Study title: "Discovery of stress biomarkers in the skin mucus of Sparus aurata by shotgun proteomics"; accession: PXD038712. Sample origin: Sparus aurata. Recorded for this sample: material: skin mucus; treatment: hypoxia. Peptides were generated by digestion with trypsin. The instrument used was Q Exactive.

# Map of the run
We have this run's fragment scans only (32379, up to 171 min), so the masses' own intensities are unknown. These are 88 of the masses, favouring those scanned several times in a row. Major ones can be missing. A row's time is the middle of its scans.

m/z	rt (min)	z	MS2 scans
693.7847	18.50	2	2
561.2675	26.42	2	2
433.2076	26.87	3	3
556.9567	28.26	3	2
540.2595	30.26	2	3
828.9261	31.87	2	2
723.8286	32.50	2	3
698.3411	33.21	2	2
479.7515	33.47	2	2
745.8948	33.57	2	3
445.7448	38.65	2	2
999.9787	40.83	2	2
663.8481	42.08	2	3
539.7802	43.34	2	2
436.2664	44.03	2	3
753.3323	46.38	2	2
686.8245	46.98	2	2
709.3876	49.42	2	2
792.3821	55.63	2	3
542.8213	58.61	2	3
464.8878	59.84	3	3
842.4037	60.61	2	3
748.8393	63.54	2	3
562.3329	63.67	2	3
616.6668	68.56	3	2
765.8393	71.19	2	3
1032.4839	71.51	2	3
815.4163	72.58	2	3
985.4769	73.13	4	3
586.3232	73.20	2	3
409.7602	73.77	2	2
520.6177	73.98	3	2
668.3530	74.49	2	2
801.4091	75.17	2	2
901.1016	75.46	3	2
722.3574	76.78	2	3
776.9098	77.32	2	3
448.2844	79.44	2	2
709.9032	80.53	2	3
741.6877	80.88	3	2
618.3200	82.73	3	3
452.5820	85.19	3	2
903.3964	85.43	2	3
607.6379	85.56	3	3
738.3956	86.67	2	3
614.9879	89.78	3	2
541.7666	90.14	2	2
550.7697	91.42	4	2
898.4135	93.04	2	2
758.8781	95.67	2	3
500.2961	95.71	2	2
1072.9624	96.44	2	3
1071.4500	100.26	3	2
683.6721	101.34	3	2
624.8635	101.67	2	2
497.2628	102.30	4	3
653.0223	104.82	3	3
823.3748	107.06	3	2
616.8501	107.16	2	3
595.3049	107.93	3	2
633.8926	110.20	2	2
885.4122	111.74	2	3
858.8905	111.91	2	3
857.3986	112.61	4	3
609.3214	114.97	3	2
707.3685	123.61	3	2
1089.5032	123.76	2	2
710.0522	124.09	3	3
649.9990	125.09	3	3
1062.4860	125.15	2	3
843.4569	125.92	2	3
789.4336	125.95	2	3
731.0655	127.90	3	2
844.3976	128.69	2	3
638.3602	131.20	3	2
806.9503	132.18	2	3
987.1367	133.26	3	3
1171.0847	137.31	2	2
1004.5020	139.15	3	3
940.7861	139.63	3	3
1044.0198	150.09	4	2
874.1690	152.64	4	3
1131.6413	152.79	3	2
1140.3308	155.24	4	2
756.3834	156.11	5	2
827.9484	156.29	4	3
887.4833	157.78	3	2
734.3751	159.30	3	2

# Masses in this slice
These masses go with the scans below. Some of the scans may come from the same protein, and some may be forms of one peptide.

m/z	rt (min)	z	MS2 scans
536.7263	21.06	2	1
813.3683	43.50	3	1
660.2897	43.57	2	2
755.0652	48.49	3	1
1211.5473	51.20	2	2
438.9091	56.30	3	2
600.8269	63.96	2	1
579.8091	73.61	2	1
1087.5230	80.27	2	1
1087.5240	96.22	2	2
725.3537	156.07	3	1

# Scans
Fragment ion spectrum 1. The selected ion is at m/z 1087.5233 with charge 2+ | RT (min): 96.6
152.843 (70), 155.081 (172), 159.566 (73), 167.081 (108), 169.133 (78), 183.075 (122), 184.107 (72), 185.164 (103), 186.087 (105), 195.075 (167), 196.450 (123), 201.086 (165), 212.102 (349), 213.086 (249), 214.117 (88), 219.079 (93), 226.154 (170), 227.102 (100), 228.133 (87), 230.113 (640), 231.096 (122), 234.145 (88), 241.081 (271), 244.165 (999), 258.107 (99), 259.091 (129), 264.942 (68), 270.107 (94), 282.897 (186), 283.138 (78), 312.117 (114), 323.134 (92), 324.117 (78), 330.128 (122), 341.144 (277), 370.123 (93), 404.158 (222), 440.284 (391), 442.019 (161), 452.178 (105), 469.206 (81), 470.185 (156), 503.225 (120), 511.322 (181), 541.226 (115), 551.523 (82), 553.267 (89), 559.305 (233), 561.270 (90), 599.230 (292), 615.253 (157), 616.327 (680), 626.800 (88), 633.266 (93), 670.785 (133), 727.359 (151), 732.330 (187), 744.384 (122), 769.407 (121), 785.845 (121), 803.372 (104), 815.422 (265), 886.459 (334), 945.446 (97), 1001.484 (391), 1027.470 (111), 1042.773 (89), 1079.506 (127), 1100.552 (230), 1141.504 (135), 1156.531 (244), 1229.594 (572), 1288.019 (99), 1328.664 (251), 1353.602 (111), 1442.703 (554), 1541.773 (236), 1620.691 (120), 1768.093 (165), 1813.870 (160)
Ions assigned:
234.145 y2
559.305 y5
616.327 y6
744.384 y7
815.422 y8
886.459 y9
1001.484 y10
1100.552 y11
1229.594 y12
1328.664 y13
1442.703 y14
1541.773 y15
1813.870 y18
230.113 b2
633.266 b6
732.330 b7
945.446 b9
727.359 y7-NH3
212.102 b2-H2O
213.086 b2-NH3
615.253 b6-H2O
1156.531 b11-NH3
155.081 internal GP
186.087 internal GQ
214.117 internal VN
219.079 internal MS
228.133 internal QV
258.107 internal DAA
270.107 internal GPD
283.138 internal QGP
404.158 internal QMSG
Matches:
* TQMSGQVNVEVDAAQGPDLSK, probability 0.99
From: Keratin, type I cytoskeletal 13-like (LOC115575999, A0A671WEC4) (or a close relative)

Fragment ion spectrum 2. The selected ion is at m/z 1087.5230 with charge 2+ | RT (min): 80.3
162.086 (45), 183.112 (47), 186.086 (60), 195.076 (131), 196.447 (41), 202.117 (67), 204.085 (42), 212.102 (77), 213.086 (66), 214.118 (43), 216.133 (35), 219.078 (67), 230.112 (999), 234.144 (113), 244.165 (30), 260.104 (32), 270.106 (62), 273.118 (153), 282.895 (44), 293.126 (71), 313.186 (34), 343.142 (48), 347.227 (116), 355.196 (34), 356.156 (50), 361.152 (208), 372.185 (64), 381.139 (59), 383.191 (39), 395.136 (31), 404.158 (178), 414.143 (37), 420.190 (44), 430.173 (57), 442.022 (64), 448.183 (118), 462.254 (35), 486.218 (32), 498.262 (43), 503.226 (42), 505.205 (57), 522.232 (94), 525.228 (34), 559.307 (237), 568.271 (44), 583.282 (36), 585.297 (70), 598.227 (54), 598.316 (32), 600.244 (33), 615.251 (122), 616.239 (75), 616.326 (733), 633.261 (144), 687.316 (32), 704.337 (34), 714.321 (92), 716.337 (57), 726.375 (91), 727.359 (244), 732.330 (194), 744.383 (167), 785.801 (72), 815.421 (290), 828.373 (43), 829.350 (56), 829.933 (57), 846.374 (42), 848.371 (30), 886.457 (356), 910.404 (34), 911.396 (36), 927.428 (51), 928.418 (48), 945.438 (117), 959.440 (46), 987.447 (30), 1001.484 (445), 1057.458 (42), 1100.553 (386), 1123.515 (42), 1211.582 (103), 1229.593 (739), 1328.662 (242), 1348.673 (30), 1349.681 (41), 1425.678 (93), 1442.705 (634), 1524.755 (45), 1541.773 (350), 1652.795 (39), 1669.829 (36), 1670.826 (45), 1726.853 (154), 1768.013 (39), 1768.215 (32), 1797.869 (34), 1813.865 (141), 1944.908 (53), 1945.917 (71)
The same precursor as scan 1, but 16 min earlier. The peaks in common include scan 1's y8, y9, y10, y11, y12, y13, y14 and y15.
Ions assigned:
234.144 y2
347.227 y3
462.254 y4
559.307 y5
616.326 y6
744.383 y7
815.421 y8
886.457 y9
1001.484 y10
1100.553 y11
1229.593 y12
1328.662 y13
1442.705 y14
1541.773 y15
1669.829 y16
1726.853 y17
1944.908 y19
230.112 b2
361.152 b3
448.183 b4
505.205 b5
633.261 b6
732.330 b7
846.374 b8
945.438 b9
216.133 y2-H2O
598.316 y6-H2O
726.375 y7-H2O
727.359 y7-NH3
1211.582 y12-H2O
1425.678 y14-NH3
1524.755 y15-NH3
1652.795 y16-NH3
212.102 b2-H2O
213.086 b2-NH3
343.142 b3-H2O
430.173 b4-H2O
615.251 b6-H2O
616.239 b6-NH3
714.321 b7-H2O
829.350 b8-NH3
927.428 b9-H2O
928.418 b9-NH3
1057.458 b10-NH3
202.117 a2
420.190 a4
704.337 a7
186.086 internal GQ
214.118 internal VN
219.078 internal MS
260.104 internal QM
270.106 internal GPD
273.118 internal SGQ
313.186 internal VNV
372.185 internal SGQV
383.191 internal GPDL
404.158 internal QMSG
1670.826 y16 isotope
1945.917 y19 isotope
Matches:
* TQMSGQVNVEVDAAQGPDLSK, probability 0.99
From: Keratin, type I cytoskeletal 13-like (LOC115575999, A0A671WEC4) (or a close relative)

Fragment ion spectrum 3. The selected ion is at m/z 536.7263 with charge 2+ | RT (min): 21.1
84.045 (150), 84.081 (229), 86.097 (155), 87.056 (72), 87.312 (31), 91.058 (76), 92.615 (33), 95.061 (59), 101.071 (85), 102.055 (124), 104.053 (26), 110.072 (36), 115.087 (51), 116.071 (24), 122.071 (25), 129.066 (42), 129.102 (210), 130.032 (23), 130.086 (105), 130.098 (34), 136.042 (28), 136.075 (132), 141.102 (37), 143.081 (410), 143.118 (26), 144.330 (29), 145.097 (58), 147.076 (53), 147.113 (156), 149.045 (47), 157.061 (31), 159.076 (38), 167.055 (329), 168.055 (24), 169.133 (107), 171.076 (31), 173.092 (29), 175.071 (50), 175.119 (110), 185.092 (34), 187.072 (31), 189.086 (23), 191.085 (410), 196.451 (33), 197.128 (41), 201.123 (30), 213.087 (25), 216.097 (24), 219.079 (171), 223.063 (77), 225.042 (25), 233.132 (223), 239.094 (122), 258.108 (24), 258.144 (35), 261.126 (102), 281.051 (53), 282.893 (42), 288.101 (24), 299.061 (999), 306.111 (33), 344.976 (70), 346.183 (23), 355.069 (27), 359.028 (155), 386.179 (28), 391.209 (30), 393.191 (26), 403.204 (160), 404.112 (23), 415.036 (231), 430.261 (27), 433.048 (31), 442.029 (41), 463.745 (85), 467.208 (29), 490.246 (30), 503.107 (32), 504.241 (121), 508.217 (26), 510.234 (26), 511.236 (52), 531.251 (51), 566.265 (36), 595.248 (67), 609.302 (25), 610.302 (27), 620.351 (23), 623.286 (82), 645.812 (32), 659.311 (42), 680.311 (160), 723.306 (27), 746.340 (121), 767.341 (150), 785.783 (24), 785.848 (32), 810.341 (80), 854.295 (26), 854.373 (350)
Ions assigned:
175.119 y1
346.183 y4
403.204 y5
566.265 y6
623.286 y7
680.311 y8
767.341 y9
854.373 y10
219.079 b2
306.111 b3
386.179 y5-NH3
288.101 b3-H2O
191.085 a2
104.053 imm(M)
136.075 imm(Y)
Matches:
* SMSSGGYGGGGR, probability 0.99
From: Keratin, type I cytoskeletal 13-like (LOC115575999, A0A671WEC4) (or a close relative)

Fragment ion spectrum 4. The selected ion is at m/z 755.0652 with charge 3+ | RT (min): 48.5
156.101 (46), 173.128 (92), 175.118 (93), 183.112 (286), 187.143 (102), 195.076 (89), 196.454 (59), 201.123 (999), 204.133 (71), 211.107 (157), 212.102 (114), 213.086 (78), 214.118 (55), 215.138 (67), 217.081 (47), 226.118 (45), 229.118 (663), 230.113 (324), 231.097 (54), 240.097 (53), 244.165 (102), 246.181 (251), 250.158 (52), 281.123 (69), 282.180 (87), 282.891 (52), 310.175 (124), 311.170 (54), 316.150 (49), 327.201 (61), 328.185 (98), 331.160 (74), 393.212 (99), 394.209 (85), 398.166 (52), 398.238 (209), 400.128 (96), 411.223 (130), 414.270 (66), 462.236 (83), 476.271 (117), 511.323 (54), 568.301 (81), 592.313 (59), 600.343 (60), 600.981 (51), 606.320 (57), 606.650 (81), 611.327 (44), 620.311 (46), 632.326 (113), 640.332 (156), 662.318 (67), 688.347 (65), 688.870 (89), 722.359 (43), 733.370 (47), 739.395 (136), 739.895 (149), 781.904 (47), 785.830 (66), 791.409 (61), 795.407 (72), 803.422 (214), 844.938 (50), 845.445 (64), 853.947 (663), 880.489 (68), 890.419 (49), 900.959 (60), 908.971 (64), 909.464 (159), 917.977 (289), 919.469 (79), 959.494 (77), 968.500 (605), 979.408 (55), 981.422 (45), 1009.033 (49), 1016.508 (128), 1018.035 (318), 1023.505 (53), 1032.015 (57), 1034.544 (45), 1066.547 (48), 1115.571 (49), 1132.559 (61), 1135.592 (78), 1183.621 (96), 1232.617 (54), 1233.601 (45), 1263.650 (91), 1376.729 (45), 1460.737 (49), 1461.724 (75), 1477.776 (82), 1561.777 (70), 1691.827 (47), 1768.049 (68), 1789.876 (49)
Ions assigned:
246.181 y2
476.271 y4
791.409 y7
1034.544 y9
1135.592 y10
568.301 y10++
1263.650 y11
632.326 y11++
1376.729 y12
688.870 y12++
1477.776 y13
739.395 y13++
803.422 y14++
853.947 y15++
917.977 y16++
968.500 y17++
1018.035 y18++
229.118 b2
328.185 b3
908.971 y16-H2O++
909.464 y16-NH3++
959.494 y17-H2O++
1009.033 y18-H2O++
211.107 b2-H2O
310.175 b3-H2O
411.223 b4-H2O
640.332 b6-H2O
201.123 a2
187.143 internal TL-CO
212.102 internal TQ-H2O
213.086 internal TE-H2O
215.138 internal TL
217.081 internal SE
230.113 internal TQ
231.097 internal TE
316.150 internal SEV
331.160 internal TQT
739.895 y13++ isotope
Matches:
* EVVTQTQTLQTSRSEVTEVK, probability 0.99
From: a variant or close relative of Keratin, type I cytoskeletal 13-like (LOC115575999, A0A671WEC4)

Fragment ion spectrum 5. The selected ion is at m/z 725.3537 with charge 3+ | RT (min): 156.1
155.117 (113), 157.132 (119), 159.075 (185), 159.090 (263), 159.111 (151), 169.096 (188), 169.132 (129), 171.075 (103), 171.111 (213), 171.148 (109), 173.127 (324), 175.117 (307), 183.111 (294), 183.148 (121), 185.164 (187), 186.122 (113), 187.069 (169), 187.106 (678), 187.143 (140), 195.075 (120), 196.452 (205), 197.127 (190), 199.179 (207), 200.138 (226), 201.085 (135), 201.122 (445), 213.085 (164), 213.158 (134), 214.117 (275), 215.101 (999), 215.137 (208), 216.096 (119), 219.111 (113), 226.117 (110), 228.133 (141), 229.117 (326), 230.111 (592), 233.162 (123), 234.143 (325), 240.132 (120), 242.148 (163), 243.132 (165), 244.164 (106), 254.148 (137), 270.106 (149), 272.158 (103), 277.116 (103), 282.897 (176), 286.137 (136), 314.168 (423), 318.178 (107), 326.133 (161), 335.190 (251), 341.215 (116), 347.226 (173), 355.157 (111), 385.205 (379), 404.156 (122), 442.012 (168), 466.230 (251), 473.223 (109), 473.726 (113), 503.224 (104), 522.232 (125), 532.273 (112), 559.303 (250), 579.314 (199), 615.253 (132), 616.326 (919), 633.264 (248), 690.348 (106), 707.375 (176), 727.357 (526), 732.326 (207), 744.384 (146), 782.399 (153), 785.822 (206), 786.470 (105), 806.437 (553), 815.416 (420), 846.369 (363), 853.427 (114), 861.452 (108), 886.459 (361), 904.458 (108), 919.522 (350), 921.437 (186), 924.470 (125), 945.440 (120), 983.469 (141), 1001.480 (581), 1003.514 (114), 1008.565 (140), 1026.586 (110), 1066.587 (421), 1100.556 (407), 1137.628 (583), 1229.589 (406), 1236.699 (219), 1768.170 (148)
The same neutral mass as scan 1, in a different charge state, but 59 min later. The peaks in common include that scan's y5, y6, y7, y8, y9, y10, y11 and y12.
Ions assigned:
234.143 y2
347.226 y3
559.303 y5
616.326 y6
744.384 y7
815.416 y8
886.459 y9
1001.480 y10
1100.556 y11
1229.589 y12
230.111 b2
633.264 b6
732.326 b7
846.369 b8
945.440 b9
727.357 y7-NH3
983.469 y10-H2O
213.085 b2-NH3
615.253 b6-H2O
270.106 internal GPD
286.137 internal VDA
404.156 internal QMSG
Matches:
* TQMSGQVNVEVDAAQGPDLSK, probability 0.99
From: Keratin, type I cytoskeletal 13-like (LOC115575999, A0A671WEC4) (or a close relative)

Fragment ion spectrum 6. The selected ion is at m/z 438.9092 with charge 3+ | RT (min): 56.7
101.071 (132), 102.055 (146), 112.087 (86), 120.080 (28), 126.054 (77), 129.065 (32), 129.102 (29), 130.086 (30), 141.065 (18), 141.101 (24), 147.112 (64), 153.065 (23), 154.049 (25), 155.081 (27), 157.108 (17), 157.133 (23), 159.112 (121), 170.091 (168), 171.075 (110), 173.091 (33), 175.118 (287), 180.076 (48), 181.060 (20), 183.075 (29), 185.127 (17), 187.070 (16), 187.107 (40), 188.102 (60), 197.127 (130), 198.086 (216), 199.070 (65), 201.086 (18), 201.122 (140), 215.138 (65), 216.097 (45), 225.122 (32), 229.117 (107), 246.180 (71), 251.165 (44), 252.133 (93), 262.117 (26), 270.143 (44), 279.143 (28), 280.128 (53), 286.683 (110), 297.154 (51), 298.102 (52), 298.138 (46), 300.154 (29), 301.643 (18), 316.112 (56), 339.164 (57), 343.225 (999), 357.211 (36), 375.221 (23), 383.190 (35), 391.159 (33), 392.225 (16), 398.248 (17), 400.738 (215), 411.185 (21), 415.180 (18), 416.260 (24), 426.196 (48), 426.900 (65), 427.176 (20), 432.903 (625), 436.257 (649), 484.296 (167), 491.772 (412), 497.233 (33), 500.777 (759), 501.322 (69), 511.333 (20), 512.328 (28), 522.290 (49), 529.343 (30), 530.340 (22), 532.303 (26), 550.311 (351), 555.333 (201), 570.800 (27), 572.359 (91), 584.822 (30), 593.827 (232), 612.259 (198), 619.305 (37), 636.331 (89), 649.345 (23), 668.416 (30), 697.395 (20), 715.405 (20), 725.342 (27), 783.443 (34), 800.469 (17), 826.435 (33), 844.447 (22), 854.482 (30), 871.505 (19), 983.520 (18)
Ions assigned:
175.118 y1
501.322 y4
251.165 y4++
572.359 y5
286.683 y5++
343.225 y6++
800.469 y7
400.738 y7++
871.505 y8
436.257 y8++
500.777 y9++
550.311 y10++
593.827 y11++
216.097 b2
570.800 b11++
157.108 y1-H2O
484.296 y4-NH3
555.333 y5-NH3
668.416 y6-NH3
783.443 y7-NH3
392.225 y7-NH3++
854.482 y8-NH3
983.520 y9-NH3
491.772 y9-H2O++
584.822 y11-H2O++
198.086 b2-H2O
199.070 b2-NH3
297.154 b3-H2O
298.138 b3-NH3
426.196 b4-H2O
427.176 b4-NH3
497.233 b5-H2O
612.259 b6-H2O
725.342 b7-H2O
101.071 a1
188.102 a2
432.903 prec-H2O+++
129.065 internal AG
157.133 internal IA-CO
159.112 internal SV-CO
173.091 internal EA-CO
183.075 internal EA-H2O
185.127 internal IA
187.070 internal AD
187.107 internal SV
201.086 internal EA
201.122 internal VE-CO
229.117 internal VE
298.102 internal EAD-H2O
300.154 internal VEA
316.112 internal EAD
398.248 internal AGLR
415.180 internal VEAD
102.055 imm(E)
112.087 imm(R-NH3)
Matches:
* QSVEADIAGLRR, probability 0.99
From: Keratin, type I cytoskeletal 13-like (LOC115575999, A0A671WEC4) (or a close relative)

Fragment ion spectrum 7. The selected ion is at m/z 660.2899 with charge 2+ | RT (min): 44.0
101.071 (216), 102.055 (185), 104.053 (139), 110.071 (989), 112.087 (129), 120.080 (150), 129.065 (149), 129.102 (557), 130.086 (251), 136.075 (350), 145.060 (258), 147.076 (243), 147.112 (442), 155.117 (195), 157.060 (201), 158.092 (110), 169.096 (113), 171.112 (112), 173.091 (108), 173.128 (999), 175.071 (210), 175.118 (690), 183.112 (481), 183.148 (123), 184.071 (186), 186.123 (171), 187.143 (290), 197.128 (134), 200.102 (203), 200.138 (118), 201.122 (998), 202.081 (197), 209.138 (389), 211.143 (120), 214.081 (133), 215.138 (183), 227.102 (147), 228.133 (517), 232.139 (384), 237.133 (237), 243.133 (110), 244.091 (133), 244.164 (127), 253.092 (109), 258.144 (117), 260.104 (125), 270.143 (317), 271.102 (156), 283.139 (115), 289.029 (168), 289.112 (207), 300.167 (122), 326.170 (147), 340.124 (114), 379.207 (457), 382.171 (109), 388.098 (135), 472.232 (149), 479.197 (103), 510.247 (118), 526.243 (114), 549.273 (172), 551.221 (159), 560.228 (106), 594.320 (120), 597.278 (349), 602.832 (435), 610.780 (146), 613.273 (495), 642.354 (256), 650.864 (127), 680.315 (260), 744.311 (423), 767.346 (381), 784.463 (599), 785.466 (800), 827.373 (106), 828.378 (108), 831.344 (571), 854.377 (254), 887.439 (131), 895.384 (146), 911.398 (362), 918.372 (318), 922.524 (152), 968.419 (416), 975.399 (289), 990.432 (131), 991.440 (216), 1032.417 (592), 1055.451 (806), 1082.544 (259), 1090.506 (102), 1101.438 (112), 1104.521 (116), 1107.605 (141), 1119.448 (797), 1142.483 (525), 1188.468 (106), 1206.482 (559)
Ions assigned:
175.118 y1
232.139 y2
379.207 y3
526.243 y4
613.273 y5
744.311 y6
831.344 y7
918.372 y8
975.399 y9
1032.417 y10
1119.448 y11
560.228 y11++
1206.482 y12
201.122 b2
158.092 y1-NH3
549.273 y5-CH4SO
680.315 y6-CH4SO
767.346 y7-CH4SO
854.377 y8-CH4SO
911.398 y9-CH4SO
479.197 y9-H2O++
968.419 y10-CH4SO
1055.451 y11-CH4SO
1101.438 y11-H2O
551.221 y11-H2O++
1142.483 y12-CH4SO
1188.468 y12-H2O
183.112 b2-H2O
270.143 b3-H2O
173.128 a2
184.071 internal SGG-H2O
202.081 internal SGG
289.112 internal SSGG
104.053 imm(M)
112.087 imm(R-NH3)
120.080 imm(F)
Matches:
* ISSGGSSMSM(+15.99)FGR, probability 0.70
* ISSGGSSM(+15.99)SMFGR, probability 0.30
From: Keratin, type I cytoskeletal 13-like (LOC115575999, A0A671WEC4) (or a close relative)

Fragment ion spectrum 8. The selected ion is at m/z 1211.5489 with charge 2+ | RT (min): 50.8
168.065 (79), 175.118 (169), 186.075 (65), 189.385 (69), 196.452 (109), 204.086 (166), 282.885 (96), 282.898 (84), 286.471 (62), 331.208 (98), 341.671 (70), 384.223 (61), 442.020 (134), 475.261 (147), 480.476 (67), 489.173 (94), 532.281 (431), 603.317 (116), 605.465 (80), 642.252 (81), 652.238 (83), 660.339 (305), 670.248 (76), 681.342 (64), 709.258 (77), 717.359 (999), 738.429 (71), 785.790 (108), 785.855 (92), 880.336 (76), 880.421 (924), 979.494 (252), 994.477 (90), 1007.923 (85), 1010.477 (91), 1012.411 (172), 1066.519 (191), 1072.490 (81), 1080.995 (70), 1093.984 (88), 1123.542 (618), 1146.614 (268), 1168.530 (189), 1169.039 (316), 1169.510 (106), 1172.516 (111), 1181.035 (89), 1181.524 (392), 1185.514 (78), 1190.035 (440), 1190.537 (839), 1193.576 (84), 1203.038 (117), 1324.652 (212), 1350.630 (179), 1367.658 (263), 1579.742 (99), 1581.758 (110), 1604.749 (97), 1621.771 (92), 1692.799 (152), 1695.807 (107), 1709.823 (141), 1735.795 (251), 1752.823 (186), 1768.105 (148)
Ions assigned:
175.118 y1
331.208 y3
475.261 y5
532.281 y6
603.317 y7
660.339 y8
717.359 y9
880.421 y10
979.494 y11
1066.519 y12
1123.542 y13
670.248 b7
489.173 b6-H2O
652.238 b7-H2O
709.258 b8-H2O
642.252 a7
Matches:
* SMSSGGYGGGGRRSGSVYGGAGGSGVR at M+2, probability 0.90
From: Keratin, type I cytoskeletal 13-like (LOC115575999, A0A671WEC4) (or a close relative)

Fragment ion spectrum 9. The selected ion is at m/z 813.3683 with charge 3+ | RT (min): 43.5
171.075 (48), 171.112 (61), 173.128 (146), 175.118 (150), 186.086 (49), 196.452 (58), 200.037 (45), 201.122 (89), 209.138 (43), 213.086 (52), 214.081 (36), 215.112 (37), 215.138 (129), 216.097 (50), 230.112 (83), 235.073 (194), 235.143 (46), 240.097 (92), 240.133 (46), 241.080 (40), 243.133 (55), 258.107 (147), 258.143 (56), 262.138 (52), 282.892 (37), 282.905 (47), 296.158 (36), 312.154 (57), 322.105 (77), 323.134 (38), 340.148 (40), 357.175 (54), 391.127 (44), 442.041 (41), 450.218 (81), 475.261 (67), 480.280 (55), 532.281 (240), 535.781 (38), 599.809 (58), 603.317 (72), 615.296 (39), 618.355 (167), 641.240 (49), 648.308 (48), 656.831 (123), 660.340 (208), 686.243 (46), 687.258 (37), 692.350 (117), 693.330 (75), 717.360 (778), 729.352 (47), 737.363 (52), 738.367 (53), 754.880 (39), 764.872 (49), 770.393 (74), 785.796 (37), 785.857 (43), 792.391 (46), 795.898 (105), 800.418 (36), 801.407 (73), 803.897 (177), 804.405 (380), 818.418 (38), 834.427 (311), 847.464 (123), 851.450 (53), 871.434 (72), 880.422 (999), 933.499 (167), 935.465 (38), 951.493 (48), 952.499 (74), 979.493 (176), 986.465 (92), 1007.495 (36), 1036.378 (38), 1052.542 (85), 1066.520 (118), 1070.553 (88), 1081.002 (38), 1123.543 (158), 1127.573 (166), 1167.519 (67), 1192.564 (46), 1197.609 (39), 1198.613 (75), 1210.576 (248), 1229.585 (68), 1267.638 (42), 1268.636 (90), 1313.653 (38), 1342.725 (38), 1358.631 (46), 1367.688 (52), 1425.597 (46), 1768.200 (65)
Ions assigned:
175.118 y1
475.261 y5
532.281 y6
603.317 y7
660.340 y8
717.360 y9
880.422 y10
979.493 y11
1066.520 y12
1123.543 y13
1210.576 y14
235.073 b2
322.105 b3
686.243 b7
1192.564 y14-H2O
171.075 b2-CH4SO
258.107 b3-CH4SO
391.127 b4-H2O
186.086 internal GGA
Matches:
* SM(+15.99)SSGGYGGGGRRSGSVYGGAGGSGVR at M+2, probability 0.90
From: Keratin, type I cytoskeletal 13-like (LOC115575999, A0A671WEC4) (or a close relative)

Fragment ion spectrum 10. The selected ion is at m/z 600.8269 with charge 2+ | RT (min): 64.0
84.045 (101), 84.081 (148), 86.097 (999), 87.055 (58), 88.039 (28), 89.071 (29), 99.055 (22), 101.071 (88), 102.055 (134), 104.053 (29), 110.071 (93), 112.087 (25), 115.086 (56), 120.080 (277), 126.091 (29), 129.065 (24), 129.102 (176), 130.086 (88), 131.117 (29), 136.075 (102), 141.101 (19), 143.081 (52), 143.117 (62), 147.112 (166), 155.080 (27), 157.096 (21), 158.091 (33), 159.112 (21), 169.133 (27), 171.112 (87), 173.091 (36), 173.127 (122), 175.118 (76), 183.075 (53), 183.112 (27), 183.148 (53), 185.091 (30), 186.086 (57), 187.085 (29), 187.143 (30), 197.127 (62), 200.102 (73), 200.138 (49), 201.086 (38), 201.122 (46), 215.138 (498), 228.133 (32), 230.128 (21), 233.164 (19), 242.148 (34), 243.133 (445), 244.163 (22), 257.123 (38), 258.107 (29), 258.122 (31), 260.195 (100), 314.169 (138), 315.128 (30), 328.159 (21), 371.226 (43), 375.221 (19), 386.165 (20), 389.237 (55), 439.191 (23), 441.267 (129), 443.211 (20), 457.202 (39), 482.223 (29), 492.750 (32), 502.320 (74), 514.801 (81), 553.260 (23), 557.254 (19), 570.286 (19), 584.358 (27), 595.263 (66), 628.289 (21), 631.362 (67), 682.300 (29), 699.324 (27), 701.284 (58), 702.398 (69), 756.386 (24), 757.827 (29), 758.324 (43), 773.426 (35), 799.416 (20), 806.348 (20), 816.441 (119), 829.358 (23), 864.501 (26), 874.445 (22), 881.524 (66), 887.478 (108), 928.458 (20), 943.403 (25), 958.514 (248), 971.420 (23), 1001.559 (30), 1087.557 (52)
Ions assigned:
147.112 y1
260.195 y2
389.237 y3
502.320 y4
631.362 y5
702.398 y6
816.441 y7
887.478 y8
958.514 y9
1087.557 y10
243.133 b2
314.169 b3
570.286 b6
699.324 b7
129.102 y1-H2O
130.086 y1-NH3
371.226 y3-H2O
799.416 y7-NH3
482.223 b5-NH3
553.260 b6-NH3
682.300 b7-NH3
215.138 a2
115.086 internal AA-CO
143.081 internal AA
158.091 internal AN-CO
173.091 internal EA-CO
183.075 internal EA-H2O
186.086 internal AN
201.086 internal EA
257.123 internal AAN
315.128 internal NAE
328.159 internal AANA
386.165 internal EAAN
443.211 internal AELE
84.045 imm(E-H2O)
84.081 imm(K-NH3)
86.097 imm(L/I)
87.055 imm(N)
102.055 imm(E)
Matches:
* LEAANAELELK, probability 0.99
From: Keratin, type I cytoskeletal 13-like (LOC115575999, A0A671WEC4) (or a close relative)

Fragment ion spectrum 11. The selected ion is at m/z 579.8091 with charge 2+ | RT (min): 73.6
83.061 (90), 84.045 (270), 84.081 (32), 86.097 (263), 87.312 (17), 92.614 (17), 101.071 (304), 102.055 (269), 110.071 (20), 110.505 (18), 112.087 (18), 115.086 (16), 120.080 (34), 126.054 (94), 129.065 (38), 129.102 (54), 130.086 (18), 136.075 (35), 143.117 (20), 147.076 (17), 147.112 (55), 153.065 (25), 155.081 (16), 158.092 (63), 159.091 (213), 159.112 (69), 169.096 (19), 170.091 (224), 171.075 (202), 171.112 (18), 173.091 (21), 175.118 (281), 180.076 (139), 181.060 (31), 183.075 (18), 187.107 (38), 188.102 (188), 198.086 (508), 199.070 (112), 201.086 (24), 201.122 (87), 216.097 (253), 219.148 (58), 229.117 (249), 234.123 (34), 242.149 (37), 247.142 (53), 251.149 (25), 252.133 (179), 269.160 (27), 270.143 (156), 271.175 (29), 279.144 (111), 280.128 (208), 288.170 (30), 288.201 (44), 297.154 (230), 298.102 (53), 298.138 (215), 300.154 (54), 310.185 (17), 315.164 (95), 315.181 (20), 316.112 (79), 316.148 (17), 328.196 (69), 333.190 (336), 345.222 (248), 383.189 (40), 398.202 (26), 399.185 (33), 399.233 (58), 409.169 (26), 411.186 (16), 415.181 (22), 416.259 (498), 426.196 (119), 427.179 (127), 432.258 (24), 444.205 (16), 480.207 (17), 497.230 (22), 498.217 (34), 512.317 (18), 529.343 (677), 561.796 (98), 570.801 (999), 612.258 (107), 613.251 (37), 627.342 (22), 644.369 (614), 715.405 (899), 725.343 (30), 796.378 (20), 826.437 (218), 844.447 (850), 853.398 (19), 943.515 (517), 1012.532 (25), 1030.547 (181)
Against scan 6, the neutral mass is about 156.10 Da lighter. Recurring here: that scan's b2 and y1. Moved by the same mass: scan 6's y4 to 345.222 (y3 here), y5 to 416.259 (y4 here), y7 to 644.369 (y6 here), y8 to 715.405 (y7 here).
Ions assigned:
175.118 y1
288.201 y2
345.222 y3
416.259 y4
529.343 y5
644.369 y6
715.405 y7
844.447 y8
943.515 y9
1030.547 y10
216.097 b2
315.164 b3
444.205 b4
158.092 y1-NH3
271.175 y2-NH3
328.196 y3-NH3
399.233 y4-NH3
512.317 y5-NH3
627.342 y6-NH3
826.437 y8-H2O
1012.532 y10-H2O
198.086 b2-H2O
199.070 b2-NH3
297.154 b3-H2O
298.138 b3-NH3
426.196 b4-H2O
427.179 b4-NH3
497.230 b5-H2O
498.217 b5-NH3
612.258 b6-H2O
725.343 b7-H2O
796.378 b8-H2O
853.398 b9-H2O
101.071 a1
188.102 a2
570.801 prec-H2O++
129.065 internal AG
143.117 internal GL-CO
159.112 internal SV-CO
169.096 internal SV-H2O
171.112 internal GL
173.091 internal EA-CO
183.075 internal EA-H2O
187.107 internal SV
201.086 internal EA
201.122 internal VE-CO
229.117 internal VE
242.149 internal IAG
298.102 internal EAD-H2O
300.154 internal VEA
316.112 internal EAD
316.148 internal SVE
415.181 internal VEAD
84.045 imm(E-H2O)
86.097 imm(L/I)
102.055 imm(E)
112.087 imm(R-NH3)
Matches:
* QSVEADIAGLR, probability 0.99
From: Keratin, type I cytoskeletal 13-like (LOC115575999, A0A671WEC4) (or a close relative)

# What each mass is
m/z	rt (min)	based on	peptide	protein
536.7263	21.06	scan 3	SMSSGGYGGGGR	Keratin, type I cytoskeletal 13-like (A0A671WEC4) (or a close relative)
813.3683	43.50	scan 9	SM(+15.99)SSGGYGGGGRRSGSVYGGAGGSGVR at M+2	Keratin, type I cytoskeletal 13-like (A0A671WEC4) (or a close relative)
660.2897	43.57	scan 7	ISSGGSSMSM(+15.99)FGR (site uncertain)	Keratin, type I cytoskeletal 13-like (A0A671WEC4) (or a close relative)
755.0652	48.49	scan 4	EVVTQTQTLQTSRSEVTEVK	a variant or close relative of Keratin, type I cytoskeletal 13-like (A0A671WEC4)
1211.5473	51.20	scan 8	SMSSGGYGGGGRRSGSVYGGAGGSGVR at M+2	Keratin, type I cytoskeletal 13-like (A0A671WEC4) (or a close relative)
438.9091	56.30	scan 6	QSVEADIAGLRR	Keratin, type I cytoskeletal 13-like (A0A671WEC4) (or a close relative)
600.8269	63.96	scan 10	LEAANAELELK	Keratin, type I cytoskeletal 13-like (A0A671WEC4) (or a close relative)
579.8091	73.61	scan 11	QSVEADIAGLR	Keratin, type I cytoskeletal 13-like (A0A671WEC4) (or a close relative)
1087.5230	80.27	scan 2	TQMSGQVNVEVDAAQGPDLSK	Keratin, type I cytoskeletal 13-like (A0A671WEC4) (or a close relative)
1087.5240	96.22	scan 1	TQMSGQVNVEVDAAQGPDLSK	Keratin, type I cytoskeletal 13-like (A0A671WEC4) (or a close relative)
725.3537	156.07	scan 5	TQMSGQVNVEVDAAQGPDLSK	Keratin, type I cytoskeletal 13-like (A0A671WEC4) (or a close relative)

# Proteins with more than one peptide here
- Scans 1, 2, 3, 4, 5, 6, 7, 8, 9, 10 and 11: 8 peptides of Keratin, type I cytoskeletal 13-like (LOC115575999, A0A671WEC4) or of its close relatives.